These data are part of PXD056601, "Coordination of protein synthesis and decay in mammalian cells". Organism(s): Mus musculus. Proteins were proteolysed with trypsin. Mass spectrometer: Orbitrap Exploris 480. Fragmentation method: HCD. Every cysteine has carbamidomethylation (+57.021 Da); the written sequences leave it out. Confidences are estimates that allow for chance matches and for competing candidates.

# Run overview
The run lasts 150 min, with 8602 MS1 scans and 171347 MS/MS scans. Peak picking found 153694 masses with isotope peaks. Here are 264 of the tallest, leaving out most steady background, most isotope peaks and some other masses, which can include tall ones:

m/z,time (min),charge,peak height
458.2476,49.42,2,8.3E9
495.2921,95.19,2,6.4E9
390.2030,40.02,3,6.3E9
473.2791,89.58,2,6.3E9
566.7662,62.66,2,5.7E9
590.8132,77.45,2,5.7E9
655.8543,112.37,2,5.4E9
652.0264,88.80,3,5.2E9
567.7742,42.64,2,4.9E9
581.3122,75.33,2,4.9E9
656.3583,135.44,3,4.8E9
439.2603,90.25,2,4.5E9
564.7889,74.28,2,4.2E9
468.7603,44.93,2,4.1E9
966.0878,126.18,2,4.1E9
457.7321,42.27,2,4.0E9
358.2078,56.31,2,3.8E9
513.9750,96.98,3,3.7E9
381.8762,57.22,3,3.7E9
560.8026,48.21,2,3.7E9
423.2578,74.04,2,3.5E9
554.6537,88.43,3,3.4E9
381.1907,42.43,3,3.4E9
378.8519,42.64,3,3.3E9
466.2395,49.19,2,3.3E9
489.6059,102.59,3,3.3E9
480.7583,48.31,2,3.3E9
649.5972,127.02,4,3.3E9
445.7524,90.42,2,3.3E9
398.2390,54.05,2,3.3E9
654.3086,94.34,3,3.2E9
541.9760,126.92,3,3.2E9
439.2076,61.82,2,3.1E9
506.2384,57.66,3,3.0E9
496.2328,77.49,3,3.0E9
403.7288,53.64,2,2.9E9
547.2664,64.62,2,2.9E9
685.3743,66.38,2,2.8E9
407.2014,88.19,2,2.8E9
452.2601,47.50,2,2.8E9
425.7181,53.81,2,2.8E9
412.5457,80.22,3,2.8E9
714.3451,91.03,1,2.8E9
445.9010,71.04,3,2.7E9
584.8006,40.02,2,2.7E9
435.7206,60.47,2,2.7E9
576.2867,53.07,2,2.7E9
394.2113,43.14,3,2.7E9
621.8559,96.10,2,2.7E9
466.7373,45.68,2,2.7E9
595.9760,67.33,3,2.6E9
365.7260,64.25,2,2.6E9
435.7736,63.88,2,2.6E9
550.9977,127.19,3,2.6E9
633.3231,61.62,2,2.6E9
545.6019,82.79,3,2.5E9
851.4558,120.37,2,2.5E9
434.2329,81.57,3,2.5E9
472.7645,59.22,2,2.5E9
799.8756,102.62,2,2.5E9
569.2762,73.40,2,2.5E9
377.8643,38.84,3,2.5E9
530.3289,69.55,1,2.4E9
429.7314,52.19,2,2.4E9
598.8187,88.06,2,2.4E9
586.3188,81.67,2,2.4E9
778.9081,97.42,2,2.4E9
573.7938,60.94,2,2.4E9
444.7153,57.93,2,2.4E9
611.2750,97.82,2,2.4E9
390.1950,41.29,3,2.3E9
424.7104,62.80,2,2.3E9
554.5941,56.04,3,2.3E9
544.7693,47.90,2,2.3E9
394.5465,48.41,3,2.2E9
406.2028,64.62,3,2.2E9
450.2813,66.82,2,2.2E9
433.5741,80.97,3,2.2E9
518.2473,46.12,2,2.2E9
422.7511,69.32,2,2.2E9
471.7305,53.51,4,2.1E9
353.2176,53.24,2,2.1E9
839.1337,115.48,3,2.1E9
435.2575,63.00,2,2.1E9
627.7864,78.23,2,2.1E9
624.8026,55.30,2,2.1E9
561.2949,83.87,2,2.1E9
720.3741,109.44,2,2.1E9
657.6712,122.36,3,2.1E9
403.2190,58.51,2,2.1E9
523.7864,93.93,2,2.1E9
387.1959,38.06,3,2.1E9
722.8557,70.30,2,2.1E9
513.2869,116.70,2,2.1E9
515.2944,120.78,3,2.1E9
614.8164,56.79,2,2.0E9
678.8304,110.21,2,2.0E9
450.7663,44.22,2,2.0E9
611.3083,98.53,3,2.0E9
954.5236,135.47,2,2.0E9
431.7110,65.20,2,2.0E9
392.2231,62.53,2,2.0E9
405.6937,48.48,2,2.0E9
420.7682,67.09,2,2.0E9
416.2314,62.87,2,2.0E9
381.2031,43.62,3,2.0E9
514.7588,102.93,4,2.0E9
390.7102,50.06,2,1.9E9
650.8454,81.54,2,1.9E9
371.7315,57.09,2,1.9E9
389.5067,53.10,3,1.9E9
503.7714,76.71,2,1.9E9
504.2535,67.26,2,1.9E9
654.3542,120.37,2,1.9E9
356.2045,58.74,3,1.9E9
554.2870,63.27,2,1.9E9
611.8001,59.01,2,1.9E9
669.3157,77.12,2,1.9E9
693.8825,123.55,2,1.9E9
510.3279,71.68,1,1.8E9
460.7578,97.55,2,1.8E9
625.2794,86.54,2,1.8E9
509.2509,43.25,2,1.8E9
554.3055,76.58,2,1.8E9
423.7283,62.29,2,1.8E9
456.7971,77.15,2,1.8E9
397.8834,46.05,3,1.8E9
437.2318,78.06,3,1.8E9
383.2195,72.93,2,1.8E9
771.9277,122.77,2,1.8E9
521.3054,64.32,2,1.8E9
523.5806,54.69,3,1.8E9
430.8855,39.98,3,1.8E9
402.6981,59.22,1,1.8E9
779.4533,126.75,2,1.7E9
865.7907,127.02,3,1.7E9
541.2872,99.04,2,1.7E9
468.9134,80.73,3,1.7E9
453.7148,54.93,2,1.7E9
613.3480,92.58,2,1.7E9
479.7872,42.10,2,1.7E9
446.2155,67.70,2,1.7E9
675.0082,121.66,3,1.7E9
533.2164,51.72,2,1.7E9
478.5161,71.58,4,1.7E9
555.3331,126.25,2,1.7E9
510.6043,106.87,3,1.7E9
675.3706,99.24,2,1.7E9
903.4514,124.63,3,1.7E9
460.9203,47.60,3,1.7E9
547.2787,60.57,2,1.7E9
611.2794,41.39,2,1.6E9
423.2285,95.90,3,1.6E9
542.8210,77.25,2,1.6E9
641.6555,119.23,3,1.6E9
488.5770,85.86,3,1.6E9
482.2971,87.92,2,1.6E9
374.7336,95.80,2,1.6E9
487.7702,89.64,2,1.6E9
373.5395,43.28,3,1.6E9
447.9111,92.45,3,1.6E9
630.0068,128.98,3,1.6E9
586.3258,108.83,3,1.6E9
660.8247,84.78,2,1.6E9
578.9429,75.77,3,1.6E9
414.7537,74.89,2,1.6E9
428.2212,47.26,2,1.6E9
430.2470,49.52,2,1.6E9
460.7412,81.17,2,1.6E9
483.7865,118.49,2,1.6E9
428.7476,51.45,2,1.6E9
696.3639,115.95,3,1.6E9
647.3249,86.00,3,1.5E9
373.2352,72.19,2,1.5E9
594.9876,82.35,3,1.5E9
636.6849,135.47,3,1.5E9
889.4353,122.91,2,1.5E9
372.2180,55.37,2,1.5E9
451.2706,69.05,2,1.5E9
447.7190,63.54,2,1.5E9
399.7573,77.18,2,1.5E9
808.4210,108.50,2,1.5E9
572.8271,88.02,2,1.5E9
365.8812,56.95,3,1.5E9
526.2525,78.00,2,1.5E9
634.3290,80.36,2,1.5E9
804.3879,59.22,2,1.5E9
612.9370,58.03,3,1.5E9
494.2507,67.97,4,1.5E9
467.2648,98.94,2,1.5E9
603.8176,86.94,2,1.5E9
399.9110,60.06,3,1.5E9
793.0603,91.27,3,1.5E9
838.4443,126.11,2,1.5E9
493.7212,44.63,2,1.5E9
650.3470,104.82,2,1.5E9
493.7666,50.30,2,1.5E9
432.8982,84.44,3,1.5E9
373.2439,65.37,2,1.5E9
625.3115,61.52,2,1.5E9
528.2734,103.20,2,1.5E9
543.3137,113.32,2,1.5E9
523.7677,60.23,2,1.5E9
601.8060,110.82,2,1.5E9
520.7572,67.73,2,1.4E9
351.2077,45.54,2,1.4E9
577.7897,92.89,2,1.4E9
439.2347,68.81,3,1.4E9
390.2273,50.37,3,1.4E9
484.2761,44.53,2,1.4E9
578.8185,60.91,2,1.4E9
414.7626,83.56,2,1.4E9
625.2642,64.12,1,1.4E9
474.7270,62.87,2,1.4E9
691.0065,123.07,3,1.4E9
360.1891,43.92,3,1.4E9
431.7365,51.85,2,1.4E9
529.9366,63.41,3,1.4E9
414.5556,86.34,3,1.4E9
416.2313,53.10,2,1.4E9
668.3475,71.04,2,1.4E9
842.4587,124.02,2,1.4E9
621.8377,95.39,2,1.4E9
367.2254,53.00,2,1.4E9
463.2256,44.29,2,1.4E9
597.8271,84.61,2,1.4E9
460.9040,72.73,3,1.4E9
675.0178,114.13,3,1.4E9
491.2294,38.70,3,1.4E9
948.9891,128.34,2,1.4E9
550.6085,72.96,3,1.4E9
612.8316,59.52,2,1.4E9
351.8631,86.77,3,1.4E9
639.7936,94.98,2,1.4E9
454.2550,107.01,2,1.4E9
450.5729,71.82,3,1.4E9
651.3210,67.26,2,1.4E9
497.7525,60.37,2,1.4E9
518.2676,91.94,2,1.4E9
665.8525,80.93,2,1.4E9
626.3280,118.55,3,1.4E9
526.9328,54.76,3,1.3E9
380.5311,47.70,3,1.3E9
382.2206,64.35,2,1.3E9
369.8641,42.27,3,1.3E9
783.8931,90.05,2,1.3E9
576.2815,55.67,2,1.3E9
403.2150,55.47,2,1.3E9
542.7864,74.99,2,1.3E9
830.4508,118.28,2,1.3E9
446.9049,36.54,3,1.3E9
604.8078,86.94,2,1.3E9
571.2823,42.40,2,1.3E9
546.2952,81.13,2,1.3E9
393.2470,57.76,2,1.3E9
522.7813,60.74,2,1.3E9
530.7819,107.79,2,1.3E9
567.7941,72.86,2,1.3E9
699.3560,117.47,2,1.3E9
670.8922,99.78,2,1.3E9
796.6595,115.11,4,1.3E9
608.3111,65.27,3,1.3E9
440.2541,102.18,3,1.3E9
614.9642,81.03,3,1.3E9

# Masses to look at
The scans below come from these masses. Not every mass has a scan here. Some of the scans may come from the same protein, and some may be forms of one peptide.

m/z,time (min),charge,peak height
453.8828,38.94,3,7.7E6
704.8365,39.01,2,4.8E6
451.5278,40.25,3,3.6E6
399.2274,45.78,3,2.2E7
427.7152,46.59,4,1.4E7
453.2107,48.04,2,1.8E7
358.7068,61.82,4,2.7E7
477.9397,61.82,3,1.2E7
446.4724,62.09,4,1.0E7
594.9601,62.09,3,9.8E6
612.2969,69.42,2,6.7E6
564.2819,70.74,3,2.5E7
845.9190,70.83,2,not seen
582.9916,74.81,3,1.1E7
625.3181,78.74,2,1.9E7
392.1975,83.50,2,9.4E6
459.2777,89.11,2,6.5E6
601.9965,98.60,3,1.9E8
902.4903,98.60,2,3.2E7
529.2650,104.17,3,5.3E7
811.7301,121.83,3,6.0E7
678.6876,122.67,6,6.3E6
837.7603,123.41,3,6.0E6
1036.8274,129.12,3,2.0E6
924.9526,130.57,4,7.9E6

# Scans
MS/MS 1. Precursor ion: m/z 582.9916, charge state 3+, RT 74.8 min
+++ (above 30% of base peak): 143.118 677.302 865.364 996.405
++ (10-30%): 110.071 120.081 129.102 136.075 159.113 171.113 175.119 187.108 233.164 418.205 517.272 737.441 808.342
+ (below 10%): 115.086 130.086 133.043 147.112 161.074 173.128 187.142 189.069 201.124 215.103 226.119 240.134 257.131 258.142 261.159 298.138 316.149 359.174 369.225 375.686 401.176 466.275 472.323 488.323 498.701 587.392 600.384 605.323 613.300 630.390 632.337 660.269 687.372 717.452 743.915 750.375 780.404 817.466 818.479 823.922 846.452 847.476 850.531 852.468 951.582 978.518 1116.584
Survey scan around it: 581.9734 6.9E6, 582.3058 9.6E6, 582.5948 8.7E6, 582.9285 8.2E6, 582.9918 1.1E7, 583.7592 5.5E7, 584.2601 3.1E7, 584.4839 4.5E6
Interpreted peaks: y(1) +K = 147.112, y(5) = 630.390, y(9) = 1116.584, y(11)++ +EK = 687.372, y(12)++ +L = 743.915, b(2) +LF = 261.159, y(1)-H2O = 129.102, y(1)-NH3 = 130.086, y(2)-NH3 = 258.142, a(2) = 233.164, immonium F = 120.081
Possible sequences:
* LFLEKDEEIKNLQK (prob. 90%)
Source protein: Thyroid hormone receptor interactor 11 (Trip11, B2RY51)
Another precursor seems to contribute: DVTLHQALLR [z=2] - y(1) = 175.119, b(2) = 215.103, b(3) = 316.149, y(4) = 472.323, y(5) = 600.384, y(6) = 737.441

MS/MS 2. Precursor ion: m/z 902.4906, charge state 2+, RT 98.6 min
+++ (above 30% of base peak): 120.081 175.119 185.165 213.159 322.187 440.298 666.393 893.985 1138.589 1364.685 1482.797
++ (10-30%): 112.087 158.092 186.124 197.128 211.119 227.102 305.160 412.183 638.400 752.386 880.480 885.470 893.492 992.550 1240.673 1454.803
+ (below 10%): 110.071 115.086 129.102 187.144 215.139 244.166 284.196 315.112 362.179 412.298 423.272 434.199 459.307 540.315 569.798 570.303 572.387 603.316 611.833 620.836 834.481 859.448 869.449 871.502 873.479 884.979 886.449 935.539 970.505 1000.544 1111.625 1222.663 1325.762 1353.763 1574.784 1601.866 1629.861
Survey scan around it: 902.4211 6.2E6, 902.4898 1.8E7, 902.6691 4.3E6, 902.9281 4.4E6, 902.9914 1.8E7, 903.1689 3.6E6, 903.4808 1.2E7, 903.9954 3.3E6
Interpreted peaks: y(1) +R = 175.119, y(2) +F = 322.187, y(7) = 869.449, y(8) +T = 970.505, y(10) +PA = 1138.589, y(10)++ = 569.798, y(12) +PE = 1364.685, b(2) +LV = 213.159, b(3) +A = 284.196, b(4) +R = 440.298, b(6) +PE = 666.393, b(8) +PA = 834.481, b(10) +TG = 992.550, b(12) +FT = 1240.673, b(12)++ = 620.836, b(13) +L = 1353.763, b(14) +E = 1482.797, b(15) +F = 1629.861, y(1)-NH3 = 158.092, y(2)-NH3 = 305.160, y(3)-NH3 = 434.199, y(13)-NH3++ = 752.386, y(14)-NH3 = 1574.784, b(4)-NH3 = 423.272, b(12)-H2O = 1222.663, b(12)-H2O++ = 611.833, a(2) = 185.165, a(6) = 638.400, a(13) = 1325.762, a(14) = 1454.803, a(15) = 1601.866, precursor-H2O++ = 893.492, precursor-NH3++ = 893.985, internal TL-CO = 187.144, internal TL-H2O = 197.128, internal TL = 215.139, internal PE = 227.102, immonium R-NH3 = 112.087, immonium F = 120.081, y(10)++ isotope = 570.303
Possible sequences:
* LVARPEPATGFTLEFR (prob. 99%)
Source protein: Fascin (Fscn1, Q61553)

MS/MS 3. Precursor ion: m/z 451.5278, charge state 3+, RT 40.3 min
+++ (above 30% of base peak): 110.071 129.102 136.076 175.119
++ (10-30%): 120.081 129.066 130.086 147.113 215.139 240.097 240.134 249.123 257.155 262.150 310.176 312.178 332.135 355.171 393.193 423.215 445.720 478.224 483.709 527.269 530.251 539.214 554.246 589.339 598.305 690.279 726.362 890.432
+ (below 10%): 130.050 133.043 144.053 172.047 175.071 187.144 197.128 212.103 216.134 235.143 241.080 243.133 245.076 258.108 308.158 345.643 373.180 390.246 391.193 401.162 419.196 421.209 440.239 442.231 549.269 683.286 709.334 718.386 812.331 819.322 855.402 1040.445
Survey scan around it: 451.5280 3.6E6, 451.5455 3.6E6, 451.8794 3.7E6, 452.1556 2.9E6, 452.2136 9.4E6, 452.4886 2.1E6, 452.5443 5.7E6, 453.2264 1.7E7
Interpreted peaks: y(1) +R = 175.119, y(3) +SM = 393.193, y(4) +H = 530.251, y(5) +C = 690.279, y(5)++ = 345.643, y(6) +E = 819.322, y(6)-H2O++ = 401.162, y(8)-H2O++ = 539.214, b(2)-H2O = 240.134, immonium H = 110.071, immonium F = 120.081, immonium C(cam) = 133.043
Possible sequences:
* EKEFECHSMR (prob. 99%)
Source protein: Thyroid hormone receptor interactor 11 (Trip11, B2RY51)
Another precursor seems to contribute: EQLEEQASQHR [z=3] - b(2) = 258.108, y(2) = 312.178, y(3) = 440.239, y(4) = 527.269, y(5) = 598.305, y(6) = 726.362, y(7) = 855.402

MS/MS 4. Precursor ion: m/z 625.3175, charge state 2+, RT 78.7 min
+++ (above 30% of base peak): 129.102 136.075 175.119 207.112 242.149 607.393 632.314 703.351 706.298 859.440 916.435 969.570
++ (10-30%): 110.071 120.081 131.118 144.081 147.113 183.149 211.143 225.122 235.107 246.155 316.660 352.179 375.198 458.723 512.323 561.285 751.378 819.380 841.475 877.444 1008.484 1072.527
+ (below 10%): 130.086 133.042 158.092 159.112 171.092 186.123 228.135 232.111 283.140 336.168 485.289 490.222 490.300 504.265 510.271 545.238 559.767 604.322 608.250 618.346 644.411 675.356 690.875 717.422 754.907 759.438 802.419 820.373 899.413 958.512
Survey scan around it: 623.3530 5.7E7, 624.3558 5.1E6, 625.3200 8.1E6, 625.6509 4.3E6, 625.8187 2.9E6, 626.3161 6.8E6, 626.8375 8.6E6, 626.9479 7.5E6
Interpreted peaks: y(1) +K = 147.113, y(5) = 618.346, y(7) +CV = 877.444, y(8) +M = 1008.484, b(2) +LQ = 242.149, y(1)-H2O = 129.102, y(1)-NH3 = 130.086, y(7)-H2O = 859.440, y(9)-H2O++ = 559.767, b(2)-NH3 = 225.122, immonium C(cam) = 133.042
Possible sequences:
* LQMCVQTLEK (prob. 90%)
Source protein: Thyroid hormone receptor interactor 11 (Trip11, B2RY51)

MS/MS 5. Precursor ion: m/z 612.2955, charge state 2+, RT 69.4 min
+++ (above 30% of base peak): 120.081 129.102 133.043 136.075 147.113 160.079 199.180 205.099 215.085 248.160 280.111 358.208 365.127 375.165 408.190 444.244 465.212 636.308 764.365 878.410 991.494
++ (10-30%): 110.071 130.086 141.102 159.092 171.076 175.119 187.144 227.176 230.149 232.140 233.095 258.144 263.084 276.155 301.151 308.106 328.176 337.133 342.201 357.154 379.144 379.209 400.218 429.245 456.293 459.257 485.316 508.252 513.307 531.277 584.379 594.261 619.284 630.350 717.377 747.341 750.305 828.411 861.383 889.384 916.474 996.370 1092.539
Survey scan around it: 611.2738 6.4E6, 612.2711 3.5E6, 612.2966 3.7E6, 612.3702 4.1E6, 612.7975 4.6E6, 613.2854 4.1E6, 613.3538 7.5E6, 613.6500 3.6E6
Interpreted peaks: y(1) +K = 147.113, y(2) +E = 276.155, y(4) +PA = 444.244, y(5) +S = 531.277, y(6) +V = 630.350, y(7) +S = 717.377, y(9) +AQ = 916.474, b(2) +CF = 308.106, b(3) +A = 379.144, y(1)-H2O = 129.102, y(1)-NH3 = 130.086, y(2)-H2O = 258.144, y(8)-NH3 = 828.411, a(1) = 133.043, a(2) = 280.111, immonium F = 120.081
Possible sequences:
* CFAQSVSPAEK (prob. 90%)
Source protein: Fascin (Fscn1, Q61553)
Another precursor seems to contribute: MTINQQEFGR [z=2] - y(1) = 175.119, y(2) = 232.140, b(2) = 233.095, y(3) = 379.209, y(4) = 508.252, y(5) = 636.308, y(6) = 764.365, y(7) = 878.410, y(8) = 991.494, y(9) = 1092.539

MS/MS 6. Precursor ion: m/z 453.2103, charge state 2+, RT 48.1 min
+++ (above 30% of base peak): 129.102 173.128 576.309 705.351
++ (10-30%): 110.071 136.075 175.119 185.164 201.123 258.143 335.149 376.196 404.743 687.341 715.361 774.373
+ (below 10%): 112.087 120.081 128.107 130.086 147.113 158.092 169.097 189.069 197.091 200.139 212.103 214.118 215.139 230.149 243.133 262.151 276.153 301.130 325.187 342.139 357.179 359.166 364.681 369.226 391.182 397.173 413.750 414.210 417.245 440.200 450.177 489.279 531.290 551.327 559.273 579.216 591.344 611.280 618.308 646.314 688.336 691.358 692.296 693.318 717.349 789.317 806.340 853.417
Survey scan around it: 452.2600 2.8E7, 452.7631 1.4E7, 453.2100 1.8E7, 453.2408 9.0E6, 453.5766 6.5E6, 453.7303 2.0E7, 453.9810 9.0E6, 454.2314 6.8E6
Interpreted peaks: y(1) +R = 175.119, y(2) +C = 335.149, y(3) +D = 450.177, y(4) +E = 579.216, y(5) +L = 692.296, y(6) +N = 806.340, b(2) +VN = 214.118, y(1)-NH3 = 158.092, y(6)-NH3 = 789.317, b(2)-NH3 = 197.091, immonium R-NH3 = 112.087
Possible sequences:
* VNLEDCR (prob. 90%)
Source protein: Interferon-induced 35 kDa protein homolog (Ifi35, Q9D8C4)

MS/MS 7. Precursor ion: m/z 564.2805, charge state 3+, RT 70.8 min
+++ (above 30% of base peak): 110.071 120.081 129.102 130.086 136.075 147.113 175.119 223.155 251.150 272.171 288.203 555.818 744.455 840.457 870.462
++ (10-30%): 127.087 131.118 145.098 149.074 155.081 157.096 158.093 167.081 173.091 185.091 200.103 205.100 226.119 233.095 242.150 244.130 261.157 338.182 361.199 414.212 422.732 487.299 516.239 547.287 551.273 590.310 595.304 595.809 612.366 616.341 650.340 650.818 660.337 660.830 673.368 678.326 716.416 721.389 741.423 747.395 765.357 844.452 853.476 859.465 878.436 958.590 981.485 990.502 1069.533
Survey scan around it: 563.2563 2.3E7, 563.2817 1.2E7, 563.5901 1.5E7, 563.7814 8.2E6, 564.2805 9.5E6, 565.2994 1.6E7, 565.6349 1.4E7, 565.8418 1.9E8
Interpreted peaks: y(1) +R = 175.119, y(2) +I = 288.203, y(4) +AQ = 487.299, y(5) +E = 616.341, y(7) +DK = 859.465, y(8) +M = 990.502, y(10)++ +AQ = 595.304, y(1)-NH3 = 158.093, y(9)-NH3++ = 551.273, y(11)-NH3++ = 650.818, a(2) = 233.095, y(10)++ isotope = 595.809
Possible sequences:
* EMLQAQMDKEAQIR (prob. 99%)
Source protein: Stalled ribosome sensor GCN1 (Gcn1, E9PVA8)

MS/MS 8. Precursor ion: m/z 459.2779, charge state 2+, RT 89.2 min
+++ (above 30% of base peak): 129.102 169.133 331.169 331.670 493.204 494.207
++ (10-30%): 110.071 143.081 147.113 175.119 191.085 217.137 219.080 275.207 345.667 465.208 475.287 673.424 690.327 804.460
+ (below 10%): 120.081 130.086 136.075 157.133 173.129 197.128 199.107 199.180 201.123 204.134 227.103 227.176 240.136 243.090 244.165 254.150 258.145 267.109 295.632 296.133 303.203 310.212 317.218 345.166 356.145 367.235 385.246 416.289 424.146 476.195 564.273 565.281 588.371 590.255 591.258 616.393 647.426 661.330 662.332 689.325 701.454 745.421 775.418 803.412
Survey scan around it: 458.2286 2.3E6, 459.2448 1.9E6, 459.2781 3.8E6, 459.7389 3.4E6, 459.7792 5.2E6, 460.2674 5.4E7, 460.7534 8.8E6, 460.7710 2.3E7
Interpreted peaks: y(1) +K = 147.113, y(3) +GV = 303.203, y(4) +L = 416.289, y(6) +SI = 616.393, y(7) +G = 673.424, y(8) +M = 804.460, y(1)-H2O = 129.102, y(1)-NH3 = 130.086, a(2) = 217.137
Possible sequences:
* LMGSILGVK (prob. 90%)
Source protein: Thyroid hormone receptor interactor 11 (Trip11, B2RY51)
Another precursor seems to contribute: SMLLSAIGK [z=2] - y(2) = 204.134, b(2) = 219.080, y(3) = 317.218, y(5) = 475.287, y(6) = 588.371, y(7) = 701.454

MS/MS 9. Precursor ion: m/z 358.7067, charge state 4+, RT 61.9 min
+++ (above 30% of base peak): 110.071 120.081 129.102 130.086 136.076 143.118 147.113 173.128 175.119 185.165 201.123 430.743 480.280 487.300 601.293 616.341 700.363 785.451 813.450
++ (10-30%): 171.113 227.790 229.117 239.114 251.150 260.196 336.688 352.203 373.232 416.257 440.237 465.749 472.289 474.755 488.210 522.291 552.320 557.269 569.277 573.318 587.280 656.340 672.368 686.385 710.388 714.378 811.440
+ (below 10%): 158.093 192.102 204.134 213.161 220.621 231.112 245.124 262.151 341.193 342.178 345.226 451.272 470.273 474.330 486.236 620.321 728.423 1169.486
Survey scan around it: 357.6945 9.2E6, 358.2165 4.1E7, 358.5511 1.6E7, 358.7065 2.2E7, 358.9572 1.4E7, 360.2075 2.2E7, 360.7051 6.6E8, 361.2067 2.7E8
Interpreted peaks: y(1) +R = 175.119, y(2) +S = 262.151, y(4) +IP = 472.289, y(6) +HT = 710.388, y(7) +T = 811.440, y(8)++ +H = 474.755, b(2) +AV = 171.113, y(1)-NH3 = 158.093, y(2)-NH3 = 245.124, y(3)-H2O = 341.193, y(3)-NH3 = 342.178, y(8)-H2O++ = 465.749, y(9)-H2O++ = 522.291, a(2) = 143.118, immonium H = 110.071
Possible sequences:
* AVSLLHTHTIPSR (prob. 99%)
Source protein: Stalled ribosome sensor GCN1 (Gcn1, E9PVA8)

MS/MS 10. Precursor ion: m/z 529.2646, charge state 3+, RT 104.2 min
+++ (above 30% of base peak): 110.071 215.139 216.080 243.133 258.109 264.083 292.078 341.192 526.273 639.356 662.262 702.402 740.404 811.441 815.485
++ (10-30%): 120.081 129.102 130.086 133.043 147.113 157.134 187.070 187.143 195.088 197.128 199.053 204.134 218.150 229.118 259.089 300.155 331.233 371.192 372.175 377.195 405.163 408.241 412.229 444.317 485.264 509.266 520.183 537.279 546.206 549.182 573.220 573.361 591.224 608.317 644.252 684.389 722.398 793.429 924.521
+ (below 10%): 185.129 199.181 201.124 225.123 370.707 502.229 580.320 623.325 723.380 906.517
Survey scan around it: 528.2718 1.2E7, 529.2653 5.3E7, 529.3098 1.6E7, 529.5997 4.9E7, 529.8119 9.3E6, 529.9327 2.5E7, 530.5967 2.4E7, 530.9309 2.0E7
Interpreted peaks: y(1) +K = 147.113, y(2) +G = 204.134, y(3) +H = 341.192, y(4) +A = 412.229, y(5) +N = 526.273, y(6) +L = 639.356, y(7) +T = 740.404, y(7)++ = 370.707, y(8) +A = 811.441, y(9) +L = 924.521, b(2) +CM = 292.078, b(3) +L = 405.163, b(4) +D = 520.183, b(5) +A = 591.224, b(6) +A = 662.262, y(1)-H2O = 129.102, y(1)-NH3 = 130.086, y(7)-H2O = 722.398, y(7)-NH3 = 723.380, y(8)-H2O = 793.429, y(9)-H2O = 906.517, b(5)-H2O = 573.220, b(6)-H2O = 644.252, a(1) = 133.043, a(2) = 264.083, internal AL-CO = 157.134, internal AL = 185.129, internal DA = 187.070, internal TL-CO = 187.143, internal HG = 195.088, internal TL-H2O = 197.128, internal LD-CO = 201.124, internal TL = 215.139, internal LD = 229.118, internal DAA = 258.109, internal LDA = 300.155, internal LDAA = 371.192, immonium H = 110.071
Possible sequences:
* CMLDAALATLNAHGK (prob. 99%)
Source protein: Stalled ribosome sensor GCN1 (Gcn1, E9PVA8)
Another precursor seems to contribute: ELIEELIAK [z=2] - y(2) = 218.150, b(2) = 243.133, y(3) = 331.233, y(4) = 444.317, y(5) = 573.361, y(6) = 702.402, y(7) = 815.485

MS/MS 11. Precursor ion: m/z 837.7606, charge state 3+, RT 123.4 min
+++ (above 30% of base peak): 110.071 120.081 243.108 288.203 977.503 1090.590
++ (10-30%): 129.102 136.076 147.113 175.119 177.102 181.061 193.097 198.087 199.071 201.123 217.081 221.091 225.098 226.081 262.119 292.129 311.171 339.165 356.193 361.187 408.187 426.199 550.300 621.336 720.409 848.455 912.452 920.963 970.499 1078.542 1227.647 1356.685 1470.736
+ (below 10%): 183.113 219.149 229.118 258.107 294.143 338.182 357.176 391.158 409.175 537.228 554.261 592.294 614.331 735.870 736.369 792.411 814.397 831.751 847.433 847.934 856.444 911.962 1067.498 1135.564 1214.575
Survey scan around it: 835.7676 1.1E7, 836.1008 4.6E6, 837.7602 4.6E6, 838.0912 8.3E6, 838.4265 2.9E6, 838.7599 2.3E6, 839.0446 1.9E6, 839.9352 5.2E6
Interpreted peaks: y(1) +R = 175.119, y(2) +L = 288.203, y(4) +FD = 550.300, y(5) +A = 621.336, y(5)++ = 311.171, y(6) +V = 720.409, y(7) +Q = 848.455, y(8) +E = 977.503, y(9) +L = 1090.590, y(10) +H = 1227.647, y(10)++ = 614.331, y(11) +E = 1356.685, y(12) +N = 1470.736, y(12)++ = 735.870, y(13)++ +L = 792.411, y(14)++ +Q = 856.444, y(15)++ +E = 920.963, y(16)++ +V = 970.499, y(18)++ +SE = 1078.542, b(2) +QN = 243.108, b(3) +L = 356.193, y(14)-H2O++ = 847.433, y(14)-NH3++ = 847.934, y(15)-H2O++ = 911.962, y(15)-NH3++ = 912.452, b(2)-H2O = 225.098, b(2)-NH3 = 226.081, b(3)-H2O = 338.182, b(3)-NH3 = 339.165, b(4)-NH3 = 426.199, b(5)-H2O = 554.261, precursor-H2O+++ = 831.751, internal LS-H2O = 183.113, internal SE-H2O = 199.071, internal LS = 201.123, internal SE = 217.081, internal EV = 229.118, internal EQ = 258.107, internal VEQ = 357.176, immonium H = 110.071, immonium F = 120.081, y(12)++ isotope = 736.369
Possible sequences:
* QNLSEVEQLNEHLEQVAFDLR (prob. 90%)
Source protein: Thyroid hormone receptor interactor 11 (Trip11, B2RY51)

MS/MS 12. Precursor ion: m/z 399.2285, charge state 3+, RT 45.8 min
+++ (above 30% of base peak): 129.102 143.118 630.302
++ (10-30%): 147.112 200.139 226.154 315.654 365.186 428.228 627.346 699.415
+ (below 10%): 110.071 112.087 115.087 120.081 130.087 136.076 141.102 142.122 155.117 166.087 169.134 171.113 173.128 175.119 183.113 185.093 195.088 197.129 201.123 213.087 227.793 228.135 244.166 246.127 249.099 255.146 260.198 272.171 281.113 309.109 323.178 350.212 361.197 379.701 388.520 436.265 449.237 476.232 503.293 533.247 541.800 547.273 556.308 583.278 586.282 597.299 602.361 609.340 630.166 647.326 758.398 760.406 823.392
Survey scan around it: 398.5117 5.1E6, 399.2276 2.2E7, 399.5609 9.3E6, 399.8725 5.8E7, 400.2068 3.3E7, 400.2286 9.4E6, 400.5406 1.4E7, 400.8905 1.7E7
Interpreted peaks: y(1) +K = 147.112, y(2) +I = 260.198, y(5) +EEE = 647.326, y(6) +L = 760.406, y(7)++ +H = 449.237, y(9)++ +KG = 541.800, b(4) = 436.265, y(1)-H2O = 129.102, y(1)-NH3 = 130.087, y(5)-NH3 = 630.302, y(5)-NH3++ = 315.654, b(3)-H2O++ = 141.102, immonium H = 110.071
Possible sequences:
* IKGHLEEEIK (prob. 99%)
Source protein: Thyroid hormone receptor interactor 11 (Trip11, B2RY51)

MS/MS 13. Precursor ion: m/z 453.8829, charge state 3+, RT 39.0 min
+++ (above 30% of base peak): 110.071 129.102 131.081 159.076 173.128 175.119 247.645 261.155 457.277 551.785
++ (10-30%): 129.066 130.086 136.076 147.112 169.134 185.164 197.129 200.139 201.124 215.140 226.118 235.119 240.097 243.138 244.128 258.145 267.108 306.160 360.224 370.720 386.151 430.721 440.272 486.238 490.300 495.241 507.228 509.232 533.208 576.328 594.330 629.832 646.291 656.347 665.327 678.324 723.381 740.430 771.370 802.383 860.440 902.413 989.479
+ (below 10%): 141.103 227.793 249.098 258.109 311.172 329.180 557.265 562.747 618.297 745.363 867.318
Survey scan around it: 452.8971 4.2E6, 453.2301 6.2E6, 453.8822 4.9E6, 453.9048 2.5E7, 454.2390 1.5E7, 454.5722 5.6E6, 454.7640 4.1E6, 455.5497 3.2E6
Interpreted peaks: y(1) +R = 175.119, y(3) +HK = 440.272, y(5) +TD = 656.347, y(6) +D = 771.370, y(7) +M = 902.413, b(2) +SI = 201.124, y(8)-NH3++ = 507.228, a(2) = 173.128, immonium H = 110.071
Possible sequences:
* SIEQMDTDHKR (prob. 98%)
Source protein: Thyroid hormone receptor interactor 11 (Trip11, B2RY51)
Another precursor seems to contribute: TGVIEHEHPVNK [z=3] - y(1) = 147.112, b(2) = 159.076, b(3) = 258.145, y(2) = 261.155, y(3) = 360.224, y(4) = 457.277, y(5) = 594.330, y(6) = 723.381, y(7) = 860.440, y(8) = 989.479

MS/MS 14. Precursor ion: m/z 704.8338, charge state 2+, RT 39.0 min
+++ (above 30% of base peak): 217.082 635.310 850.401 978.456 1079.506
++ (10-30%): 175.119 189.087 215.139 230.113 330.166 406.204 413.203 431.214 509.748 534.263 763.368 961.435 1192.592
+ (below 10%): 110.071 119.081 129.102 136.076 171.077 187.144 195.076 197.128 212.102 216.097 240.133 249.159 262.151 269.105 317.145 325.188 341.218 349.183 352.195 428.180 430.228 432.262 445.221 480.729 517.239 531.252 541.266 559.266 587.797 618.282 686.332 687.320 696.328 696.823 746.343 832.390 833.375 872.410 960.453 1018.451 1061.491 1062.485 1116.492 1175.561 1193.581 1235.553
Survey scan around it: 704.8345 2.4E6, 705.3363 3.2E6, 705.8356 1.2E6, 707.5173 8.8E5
Interpreted peaks: y(1) +R = 175.119, y(2) +S = 262.151, y(3) +S = 349.183, y(4) +G = 406.204, y(5) +Q = 534.263, y(6) +T = 635.310, y(7) +Q = 763.368, y(8) +S = 850.401, y(9) +Q = 978.456, y(10) +T = 1079.506, y(11) +L = 1192.592, b(2) +SE = 217.082, b(3) +L = 330.166, b(4) +T = 431.214, b(5) +Q = 559.266, y(5)-NH3 = 517.239, y(6)-NH3 = 618.282, y(7)-NH3 = 746.343, y(8)-H2O = 832.390, y(8)-NH3 = 833.375, y(9)-H2O = 960.453, y(9)-NH3 = 961.435, y(9)-H2O++ = 480.729, y(10)-H2O = 1061.491, y(10)-NH3 = 1062.485, y(10)-H2O++ = 531.252, y(11)-NH3 = 1175.561, y(11)-H2O++ = 587.797, b(4)-H2O = 413.203, b(5)-H2O = 541.266, a(2) = 189.087, precursor-NH3++ = 696.328, internal LT-CO = 187.144, internal LT-H2O = 197.128, internal TQ-H2O = 212.102, internal LT = 215.139, internal QS = 216.097, internal TQ = 230.113, internal TQS = 317.145, internal LTQS = 430.228
Possible sequences:
* SELTQSQTQGSSR (prob. 99%)
Source protein: Thyroid hormone receptor interactor 11 (Trip11, B2RY51)

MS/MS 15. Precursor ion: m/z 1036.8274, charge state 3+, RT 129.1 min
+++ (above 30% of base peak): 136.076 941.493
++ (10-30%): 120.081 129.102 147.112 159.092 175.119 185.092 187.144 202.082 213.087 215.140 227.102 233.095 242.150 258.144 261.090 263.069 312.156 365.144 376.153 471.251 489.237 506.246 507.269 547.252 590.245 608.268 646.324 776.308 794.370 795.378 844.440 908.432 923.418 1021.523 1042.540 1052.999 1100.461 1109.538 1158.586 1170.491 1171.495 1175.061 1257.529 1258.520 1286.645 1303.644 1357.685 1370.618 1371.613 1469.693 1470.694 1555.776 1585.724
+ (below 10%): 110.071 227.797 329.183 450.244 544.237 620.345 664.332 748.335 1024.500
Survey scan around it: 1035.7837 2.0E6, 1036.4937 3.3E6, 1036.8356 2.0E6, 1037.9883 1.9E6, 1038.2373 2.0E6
Interpreted peaks: y(1) +R = 175.119, y(3) +QF = 450.244, y(4) +G = 507.269, y(5) +I = 620.345, y(7) +CQ = 908.432, y(8) +L = 1021.523, y(9) +H = 1158.586, y(10) +Q = 1286.645, y(11) +A = 1357.685, y(17)++ = 1024.500, y(18)++ +G = 1052.999, y(19)++ +L = 1109.538, y(20)++ +M = 1175.061, y(23)++ +GTV = 1303.644, b(2) +EM = 261.090, a(2) = 233.095, internal GTV = 258.144, immonium H = 110.071, immonium F = 120.081
Possible sequences:
* EMLQGTVMLGFADEEVAQHLCQIGQFR with an M+1 precursor (prob. 95%)
Source protein: Interferon-induced 35 kDa protein homolog (Ifi35, Q9D8C4)

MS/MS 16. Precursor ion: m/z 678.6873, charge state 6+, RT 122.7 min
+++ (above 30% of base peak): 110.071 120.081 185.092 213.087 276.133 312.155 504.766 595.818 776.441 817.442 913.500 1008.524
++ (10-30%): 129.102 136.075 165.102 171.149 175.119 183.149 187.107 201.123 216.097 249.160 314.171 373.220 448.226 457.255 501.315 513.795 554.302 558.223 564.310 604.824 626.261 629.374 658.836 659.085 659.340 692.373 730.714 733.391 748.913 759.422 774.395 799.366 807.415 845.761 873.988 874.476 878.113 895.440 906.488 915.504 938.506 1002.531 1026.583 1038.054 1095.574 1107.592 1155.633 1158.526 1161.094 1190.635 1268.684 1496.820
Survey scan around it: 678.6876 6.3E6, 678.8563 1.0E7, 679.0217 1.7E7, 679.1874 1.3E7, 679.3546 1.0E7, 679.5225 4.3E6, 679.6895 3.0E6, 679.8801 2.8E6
Interpreted peaks: y(1) +R = 175.119, y(3) +PT = 373.220, y(4) +K = 501.315, y(5) +Q = 629.374, y(6) +F = 776.441, y(7) +H = 913.500, y(7)++ = 457.255, y(8) +I = 1026.583, y(8)++ = 513.795, y(9) +E = 1155.633, y(12) +DIL = 1496.820, y(12)++ = 748.913, y(13)++ +H = 817.442, y(14)++ +L = 873.988, y(15)++ +E = 938.506, y(16)++ +Q = 1002.531, y(17)++ +A = 1038.054, y(17)+++ = 692.373, y(18)++ +D = 1095.574, y(18)+++ = 730.714, y(19)++ +M = 1161.094, y(19)+++ = 774.395, y(20)+++ +V = 807.415, y(21)+++ +D = 845.761, y(22)+++ +P = 878.113, b(2) +FQ = 276.133, b(8) = 895.440, b(8)++ = 448.226, b(9) +L = 1008.524, b(9)++ = 504.766, b(10) +V = 1107.592, b(10)++ = 554.302, b(11)++ +T = 604.824, y(6)-NH3 = 759.422, b(11)-H2O = 1190.635, b(11)-H2O++ = 595.818, internal PD-CO = 185.092, internal SV = 187.107, internal VT = 201.123, internal PD = 213.087, internal TN = 216.097, internal PDV = 312.155, internal PDVMD = 558.223, immonium H = 110.071, immonium F = 120.081
Possible sequences:
* FQQAPHSVLVTNIPDVMDAQELHDILEIHFQKPTR (prob. 99%)
Source protein: Interferon-induced 35 kDa protein homolog (Ifi35, Q9D8C4)

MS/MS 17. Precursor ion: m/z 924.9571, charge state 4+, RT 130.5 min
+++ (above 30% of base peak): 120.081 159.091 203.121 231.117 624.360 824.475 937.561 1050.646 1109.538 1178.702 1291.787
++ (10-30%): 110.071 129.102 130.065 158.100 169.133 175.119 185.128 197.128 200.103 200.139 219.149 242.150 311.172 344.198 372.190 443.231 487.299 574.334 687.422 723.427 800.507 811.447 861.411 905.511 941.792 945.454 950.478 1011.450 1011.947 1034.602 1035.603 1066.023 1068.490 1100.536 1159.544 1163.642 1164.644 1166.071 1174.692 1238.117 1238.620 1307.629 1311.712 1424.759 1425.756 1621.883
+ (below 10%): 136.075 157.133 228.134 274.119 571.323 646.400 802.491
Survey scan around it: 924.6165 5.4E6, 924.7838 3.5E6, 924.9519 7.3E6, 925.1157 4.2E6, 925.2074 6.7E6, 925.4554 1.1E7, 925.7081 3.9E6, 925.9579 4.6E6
Interpreted peaks: y(1) +R = 175.119, y(4) +AQL = 487.299, y(5) +H = 624.360, y(6) +V = 723.427, y(7) +T = 824.475, y(8) +L = 937.561, y(9) +I = 1050.646, y(10) +Q = 1178.702, y(11) +L = 1291.787, y(11)++ = 646.400, y(14)++ +AQI = 802.491, b(2) +MV = 231.117, b(3) +L = 344.198, a(2) = 203.121, immonium H = 110.071, immonium Y = 136.075
Possible sequences:
* MVLTEMPYHSEEEEEQMAQILQILTVHAQLR (prob. 90%)
Source protein: Stalled ribosome sensor GCN1 (Gcn1, E9PVA8)
Another precursor seems to contribute: NLPVNFESFLLTQVAR [z=2] - b(2) = 228.134, y(5) = 574.334, y(9) = 1034.602, y(10) = 1163.642, y(12) = 1424.759

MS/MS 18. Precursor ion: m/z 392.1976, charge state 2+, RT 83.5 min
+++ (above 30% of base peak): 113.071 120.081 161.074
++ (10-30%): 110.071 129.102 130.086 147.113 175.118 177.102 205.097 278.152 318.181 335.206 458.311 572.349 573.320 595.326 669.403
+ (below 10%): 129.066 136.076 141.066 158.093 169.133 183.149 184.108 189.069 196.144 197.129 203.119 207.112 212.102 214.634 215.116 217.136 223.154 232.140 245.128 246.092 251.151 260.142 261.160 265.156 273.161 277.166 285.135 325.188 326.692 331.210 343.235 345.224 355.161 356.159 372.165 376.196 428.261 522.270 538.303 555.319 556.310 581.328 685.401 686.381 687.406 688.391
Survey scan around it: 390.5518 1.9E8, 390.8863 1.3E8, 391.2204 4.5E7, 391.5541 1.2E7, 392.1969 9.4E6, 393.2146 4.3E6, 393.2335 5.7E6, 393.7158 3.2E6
Interpreted peaks: y(1) +K = 147.113, y(2) +M = 278.152, y(4) +FL = 538.303, y(5) +G = 595.326, b(2) +GM = 189.069, b(3) +G = 246.092, y(1)-H2O = 129.102, y(1)-NH3 = 130.086, y(2)-H2O = 260.142, a(2) = 161.074, internal GFL = 318.181, immonium F = 120.081
Possible sequences:
* GMGFLMK (prob. 80%)
Source protein: Stalled ribosome sensor GCN1 (Gcn1, E9PVA8), if the peptide is right
Another precursor seems to contribute: LPNLLGR [z=2] - y(1) = 175.118, y(2) = 232.140, b(3) = 325.188, y(3) = 345.224, y(4) = 458.311, y(5) = 572.349, y(6) = 669.403

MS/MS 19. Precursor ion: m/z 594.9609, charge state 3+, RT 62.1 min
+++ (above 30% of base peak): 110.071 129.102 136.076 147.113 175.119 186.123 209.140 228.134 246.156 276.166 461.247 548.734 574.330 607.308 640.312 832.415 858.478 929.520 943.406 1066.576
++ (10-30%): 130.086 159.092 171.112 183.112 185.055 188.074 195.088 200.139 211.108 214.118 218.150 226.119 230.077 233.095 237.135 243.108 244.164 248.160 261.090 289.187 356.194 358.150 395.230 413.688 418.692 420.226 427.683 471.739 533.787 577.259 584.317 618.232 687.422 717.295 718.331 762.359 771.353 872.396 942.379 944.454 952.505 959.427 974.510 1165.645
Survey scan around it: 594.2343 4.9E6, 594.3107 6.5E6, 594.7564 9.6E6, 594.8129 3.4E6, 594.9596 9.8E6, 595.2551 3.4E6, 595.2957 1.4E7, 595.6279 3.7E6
Interpreted peaks: y(1) +R = 175.119, y(4) +GTQ = 461.247, y(5) +L = 574.330, y(6) +I = 687.422, y(8) +GN = 858.478, y(9) +A = 929.520, y(10) +H = 1066.576, y(10)++ = 533.787, y(11) +V = 1165.645, b(2) +ME = 261.090, b(5) +GHY = 618.232, b(6) +V = 717.295, b(7)++ +H = 427.683, b(10)++ +AGN = 548.734, a(2) = 233.095, internal AGN = 243.108, internal AGNI = 356.194, internal GHY = 358.150, immonium H = 110.071, immonium Y = 136.076
Possible sequences:
* MEGHYVHAGNILGTQR (prob. 99%)
Source protein: Large ribosomal subunit protein bL27m (Mrpl27, Q99N92)
Another precursor seems to contribute: DNSTMGYMAAK [z=2] - y(1) = 147.113, y(2) = 218.150, b(2) = 230.077, y(3) = 289.187, y(4) = 420.226, y(6) = 640.312, y(7) = 771.353, y(8) = 872.396, y(9) = 959.427

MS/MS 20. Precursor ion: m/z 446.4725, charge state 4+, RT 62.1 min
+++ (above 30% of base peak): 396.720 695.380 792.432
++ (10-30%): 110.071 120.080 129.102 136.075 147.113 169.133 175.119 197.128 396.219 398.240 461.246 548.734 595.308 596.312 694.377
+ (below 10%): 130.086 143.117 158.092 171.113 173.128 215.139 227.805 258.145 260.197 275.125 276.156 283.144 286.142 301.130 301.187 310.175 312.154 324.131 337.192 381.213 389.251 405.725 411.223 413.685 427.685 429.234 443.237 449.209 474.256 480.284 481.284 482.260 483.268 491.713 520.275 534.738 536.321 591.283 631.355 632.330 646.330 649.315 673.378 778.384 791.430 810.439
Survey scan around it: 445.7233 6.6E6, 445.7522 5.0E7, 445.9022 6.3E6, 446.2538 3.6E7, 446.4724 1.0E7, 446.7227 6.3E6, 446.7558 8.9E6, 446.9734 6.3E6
Same neutral mass as scan 19, at another charge and at about the same time. Shared peaks include that scan's b(7)++, b(10)++, y(1) and y(4).
Interpreted peaks: y(1) +R = 175.119, y(4) +GTQ = 461.246, b(7)++ = 427.685, b(9)++ +AG = 491.713, b(10)++ +N = 548.734, y(1)-NH3 = 158.092, y(4)-H2O = 443.237, immonium H = 110.071, immonium Y = 136.075
Possible sequences:
* MEGHYVHAGNILGTQR (prob. 90%)
Source protein: Large ribosomal subunit protein bL27m (Mrpl27, Q99N92)
Another precursor seems to contribute: VPVDVAYK [z=2] - y(1) = 147.113, b(2) = 197.128, y(2) = 310.175, y(3) = 381.213, b(4) = 411.223, y(4) = 480.284, y(5) = 595.308, y(6) = 694.377, y(7) = 791.430

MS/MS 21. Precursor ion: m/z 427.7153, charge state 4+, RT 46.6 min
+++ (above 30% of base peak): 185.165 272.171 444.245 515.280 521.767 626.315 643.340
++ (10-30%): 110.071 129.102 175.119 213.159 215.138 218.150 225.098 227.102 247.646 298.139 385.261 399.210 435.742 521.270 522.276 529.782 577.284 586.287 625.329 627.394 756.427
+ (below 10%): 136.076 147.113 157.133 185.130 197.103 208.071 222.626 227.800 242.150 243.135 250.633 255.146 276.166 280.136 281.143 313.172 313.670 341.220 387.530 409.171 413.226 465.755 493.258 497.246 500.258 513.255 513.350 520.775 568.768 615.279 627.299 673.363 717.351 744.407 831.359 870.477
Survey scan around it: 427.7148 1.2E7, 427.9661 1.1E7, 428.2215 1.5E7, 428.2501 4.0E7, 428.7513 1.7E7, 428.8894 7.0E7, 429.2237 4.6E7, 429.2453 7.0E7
Interpreted peaks: y(1) +R = 175.119, y(2) +T = 276.166, y(3) +H = 413.226, y(4) +S = 500.258, y(4)++ = 250.633, y(5) +D = 615.279, y(7) +SE = 831.359, b(4) = 522.276, immonium H = 110.071
Possible sequences:
* LRDHLLESEDSHTR (prob. 90%)
Source protein: Thyroid hormone receptor interactor 11 (Trip11, B2RY51)

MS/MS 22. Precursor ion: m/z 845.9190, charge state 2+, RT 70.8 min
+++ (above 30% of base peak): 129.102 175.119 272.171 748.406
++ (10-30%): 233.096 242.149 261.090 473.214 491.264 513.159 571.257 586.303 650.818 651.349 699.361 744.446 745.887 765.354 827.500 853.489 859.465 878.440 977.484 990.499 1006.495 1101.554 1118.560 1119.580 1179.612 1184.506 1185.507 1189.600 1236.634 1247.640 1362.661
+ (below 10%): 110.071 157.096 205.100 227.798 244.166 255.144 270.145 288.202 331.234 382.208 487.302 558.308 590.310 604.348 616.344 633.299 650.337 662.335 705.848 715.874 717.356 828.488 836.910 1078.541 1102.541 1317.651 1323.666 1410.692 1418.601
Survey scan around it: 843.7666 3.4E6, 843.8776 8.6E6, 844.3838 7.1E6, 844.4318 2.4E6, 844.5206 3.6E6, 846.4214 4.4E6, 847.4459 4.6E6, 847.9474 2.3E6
Same neutral mass as scan 7, at another charge and at about the same time. Recurring here: that scan's y(1), y(2), y(4), y(5), y(7) and y(8).
Interpreted peaks: y(1) +R = 175.119, y(2) +I = 288.202, y(4) +AQ = 487.302, y(5) +E = 616.344, y(6) +K = 744.446, y(7) +D = 859.465, y(8) +M = 990.499, y(9) +Q = 1118.560, y(10) +A = 1189.600, y(11) +Q = 1317.651, y(12)++ +L = 715.874, b(2) +EM = 261.090, y(10)-H2O++ = 586.303, y(11)-H2O++ = 650.337, y(11)-NH3++ = 650.818, a(2) = 233.096, precursor-H2O++ = 836.910
Possible sequences:
* EMLQAQMDKEAQIR (prob. 99%)
Source protein: Stalled ribosome sensor GCN1 (Gcn1, E9PVA8)

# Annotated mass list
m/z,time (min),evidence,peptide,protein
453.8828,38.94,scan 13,SIEQMDTDHKR,Trip11
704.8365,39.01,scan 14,SELTQSQTQGSSR,Trip11
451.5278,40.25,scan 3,EKEFECHSMR,Trip11
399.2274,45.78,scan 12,IKGHLEEEIK,Trip11
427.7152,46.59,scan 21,LRDHLLESEDSHTR,Trip11
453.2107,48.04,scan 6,VNLEDCR,Ifi35
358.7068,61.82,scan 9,AVSLLHTHTIPSR,Gcn1
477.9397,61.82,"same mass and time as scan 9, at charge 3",AVSLLHTHTIPSR,Gcn1
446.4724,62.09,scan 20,MEGHYVHAGNILGTQR,Mrpl27
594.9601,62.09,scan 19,MEGHYVHAGNILGTQR,Mrpl27
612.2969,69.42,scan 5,CFAQSVSPAEK,Fscn1
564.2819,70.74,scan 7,EMLQAQMDKEAQIR,Gcn1
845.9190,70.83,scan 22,EMLQAQMDKEAQIR,Gcn1
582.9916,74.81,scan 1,LFLEKDEEIKNLQK,Trip11
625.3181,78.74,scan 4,LQMCVQTLEK,Trip11
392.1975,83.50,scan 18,GMGFLMK (uncertain),"Gcn1, if the peptide is right"
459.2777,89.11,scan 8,LMGSILGVK,Trip11
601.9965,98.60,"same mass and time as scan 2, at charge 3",LVARPEPATGFTLEFR,Fscn1
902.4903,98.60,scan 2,LVARPEPATGFTLEFR,Fscn1
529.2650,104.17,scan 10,CMLDAALATLNAHGK,Gcn1
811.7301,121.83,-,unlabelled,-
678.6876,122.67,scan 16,FQQAPHSVLVTNIPDVMDAQELHDILEIHFQKPTR,Ifi35
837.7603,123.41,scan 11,QNLSEVEQLNEHLEQVAFDLR,Trip11
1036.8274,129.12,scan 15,EMLQGTVMLGFADEEVAQHLCQIGQFR with an M+1 precursor,Ifi35
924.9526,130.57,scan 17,MVLTEMPYHSEEEEEQMAQILQILTVHAQLR,Gcn1

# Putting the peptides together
- Scans 1, 3, 4, 8, 11, 12, 13, 14 and 21: 9 peptides of Thyroid hormone receptor interactor 11 (Trip11, B2RY51). These scans cover residues 420-429, 625-637, 656-676, 778-788, 901-910, 954-967, 1492-1501, 1581-1594 and 1802-1810 of its 1976 residues.
- Scans 2 and 5: 2 peptides of Fascin (Fscn1, Q61553). These scans cover residues 121-131 and 202-217 of its 493 residues.
- Scans 6, 15 and 16: 3 peptides of Interferon-induced 35 kDa protein homolog (Ifi35, Q9D8C4). These scans cover residues 102-108, 173-199 and 226-260 of its 286 residues.
- Scans 7, 9, 10, 17 and 22: 4 peptides of Stalled ribosome sensor GCN1 (Gcn1, E9PVA8). These scans cover residues 832-845, 950-962, 987-1017 and 1275-1289 of its 2671 residues. Scan 18 may belong here too.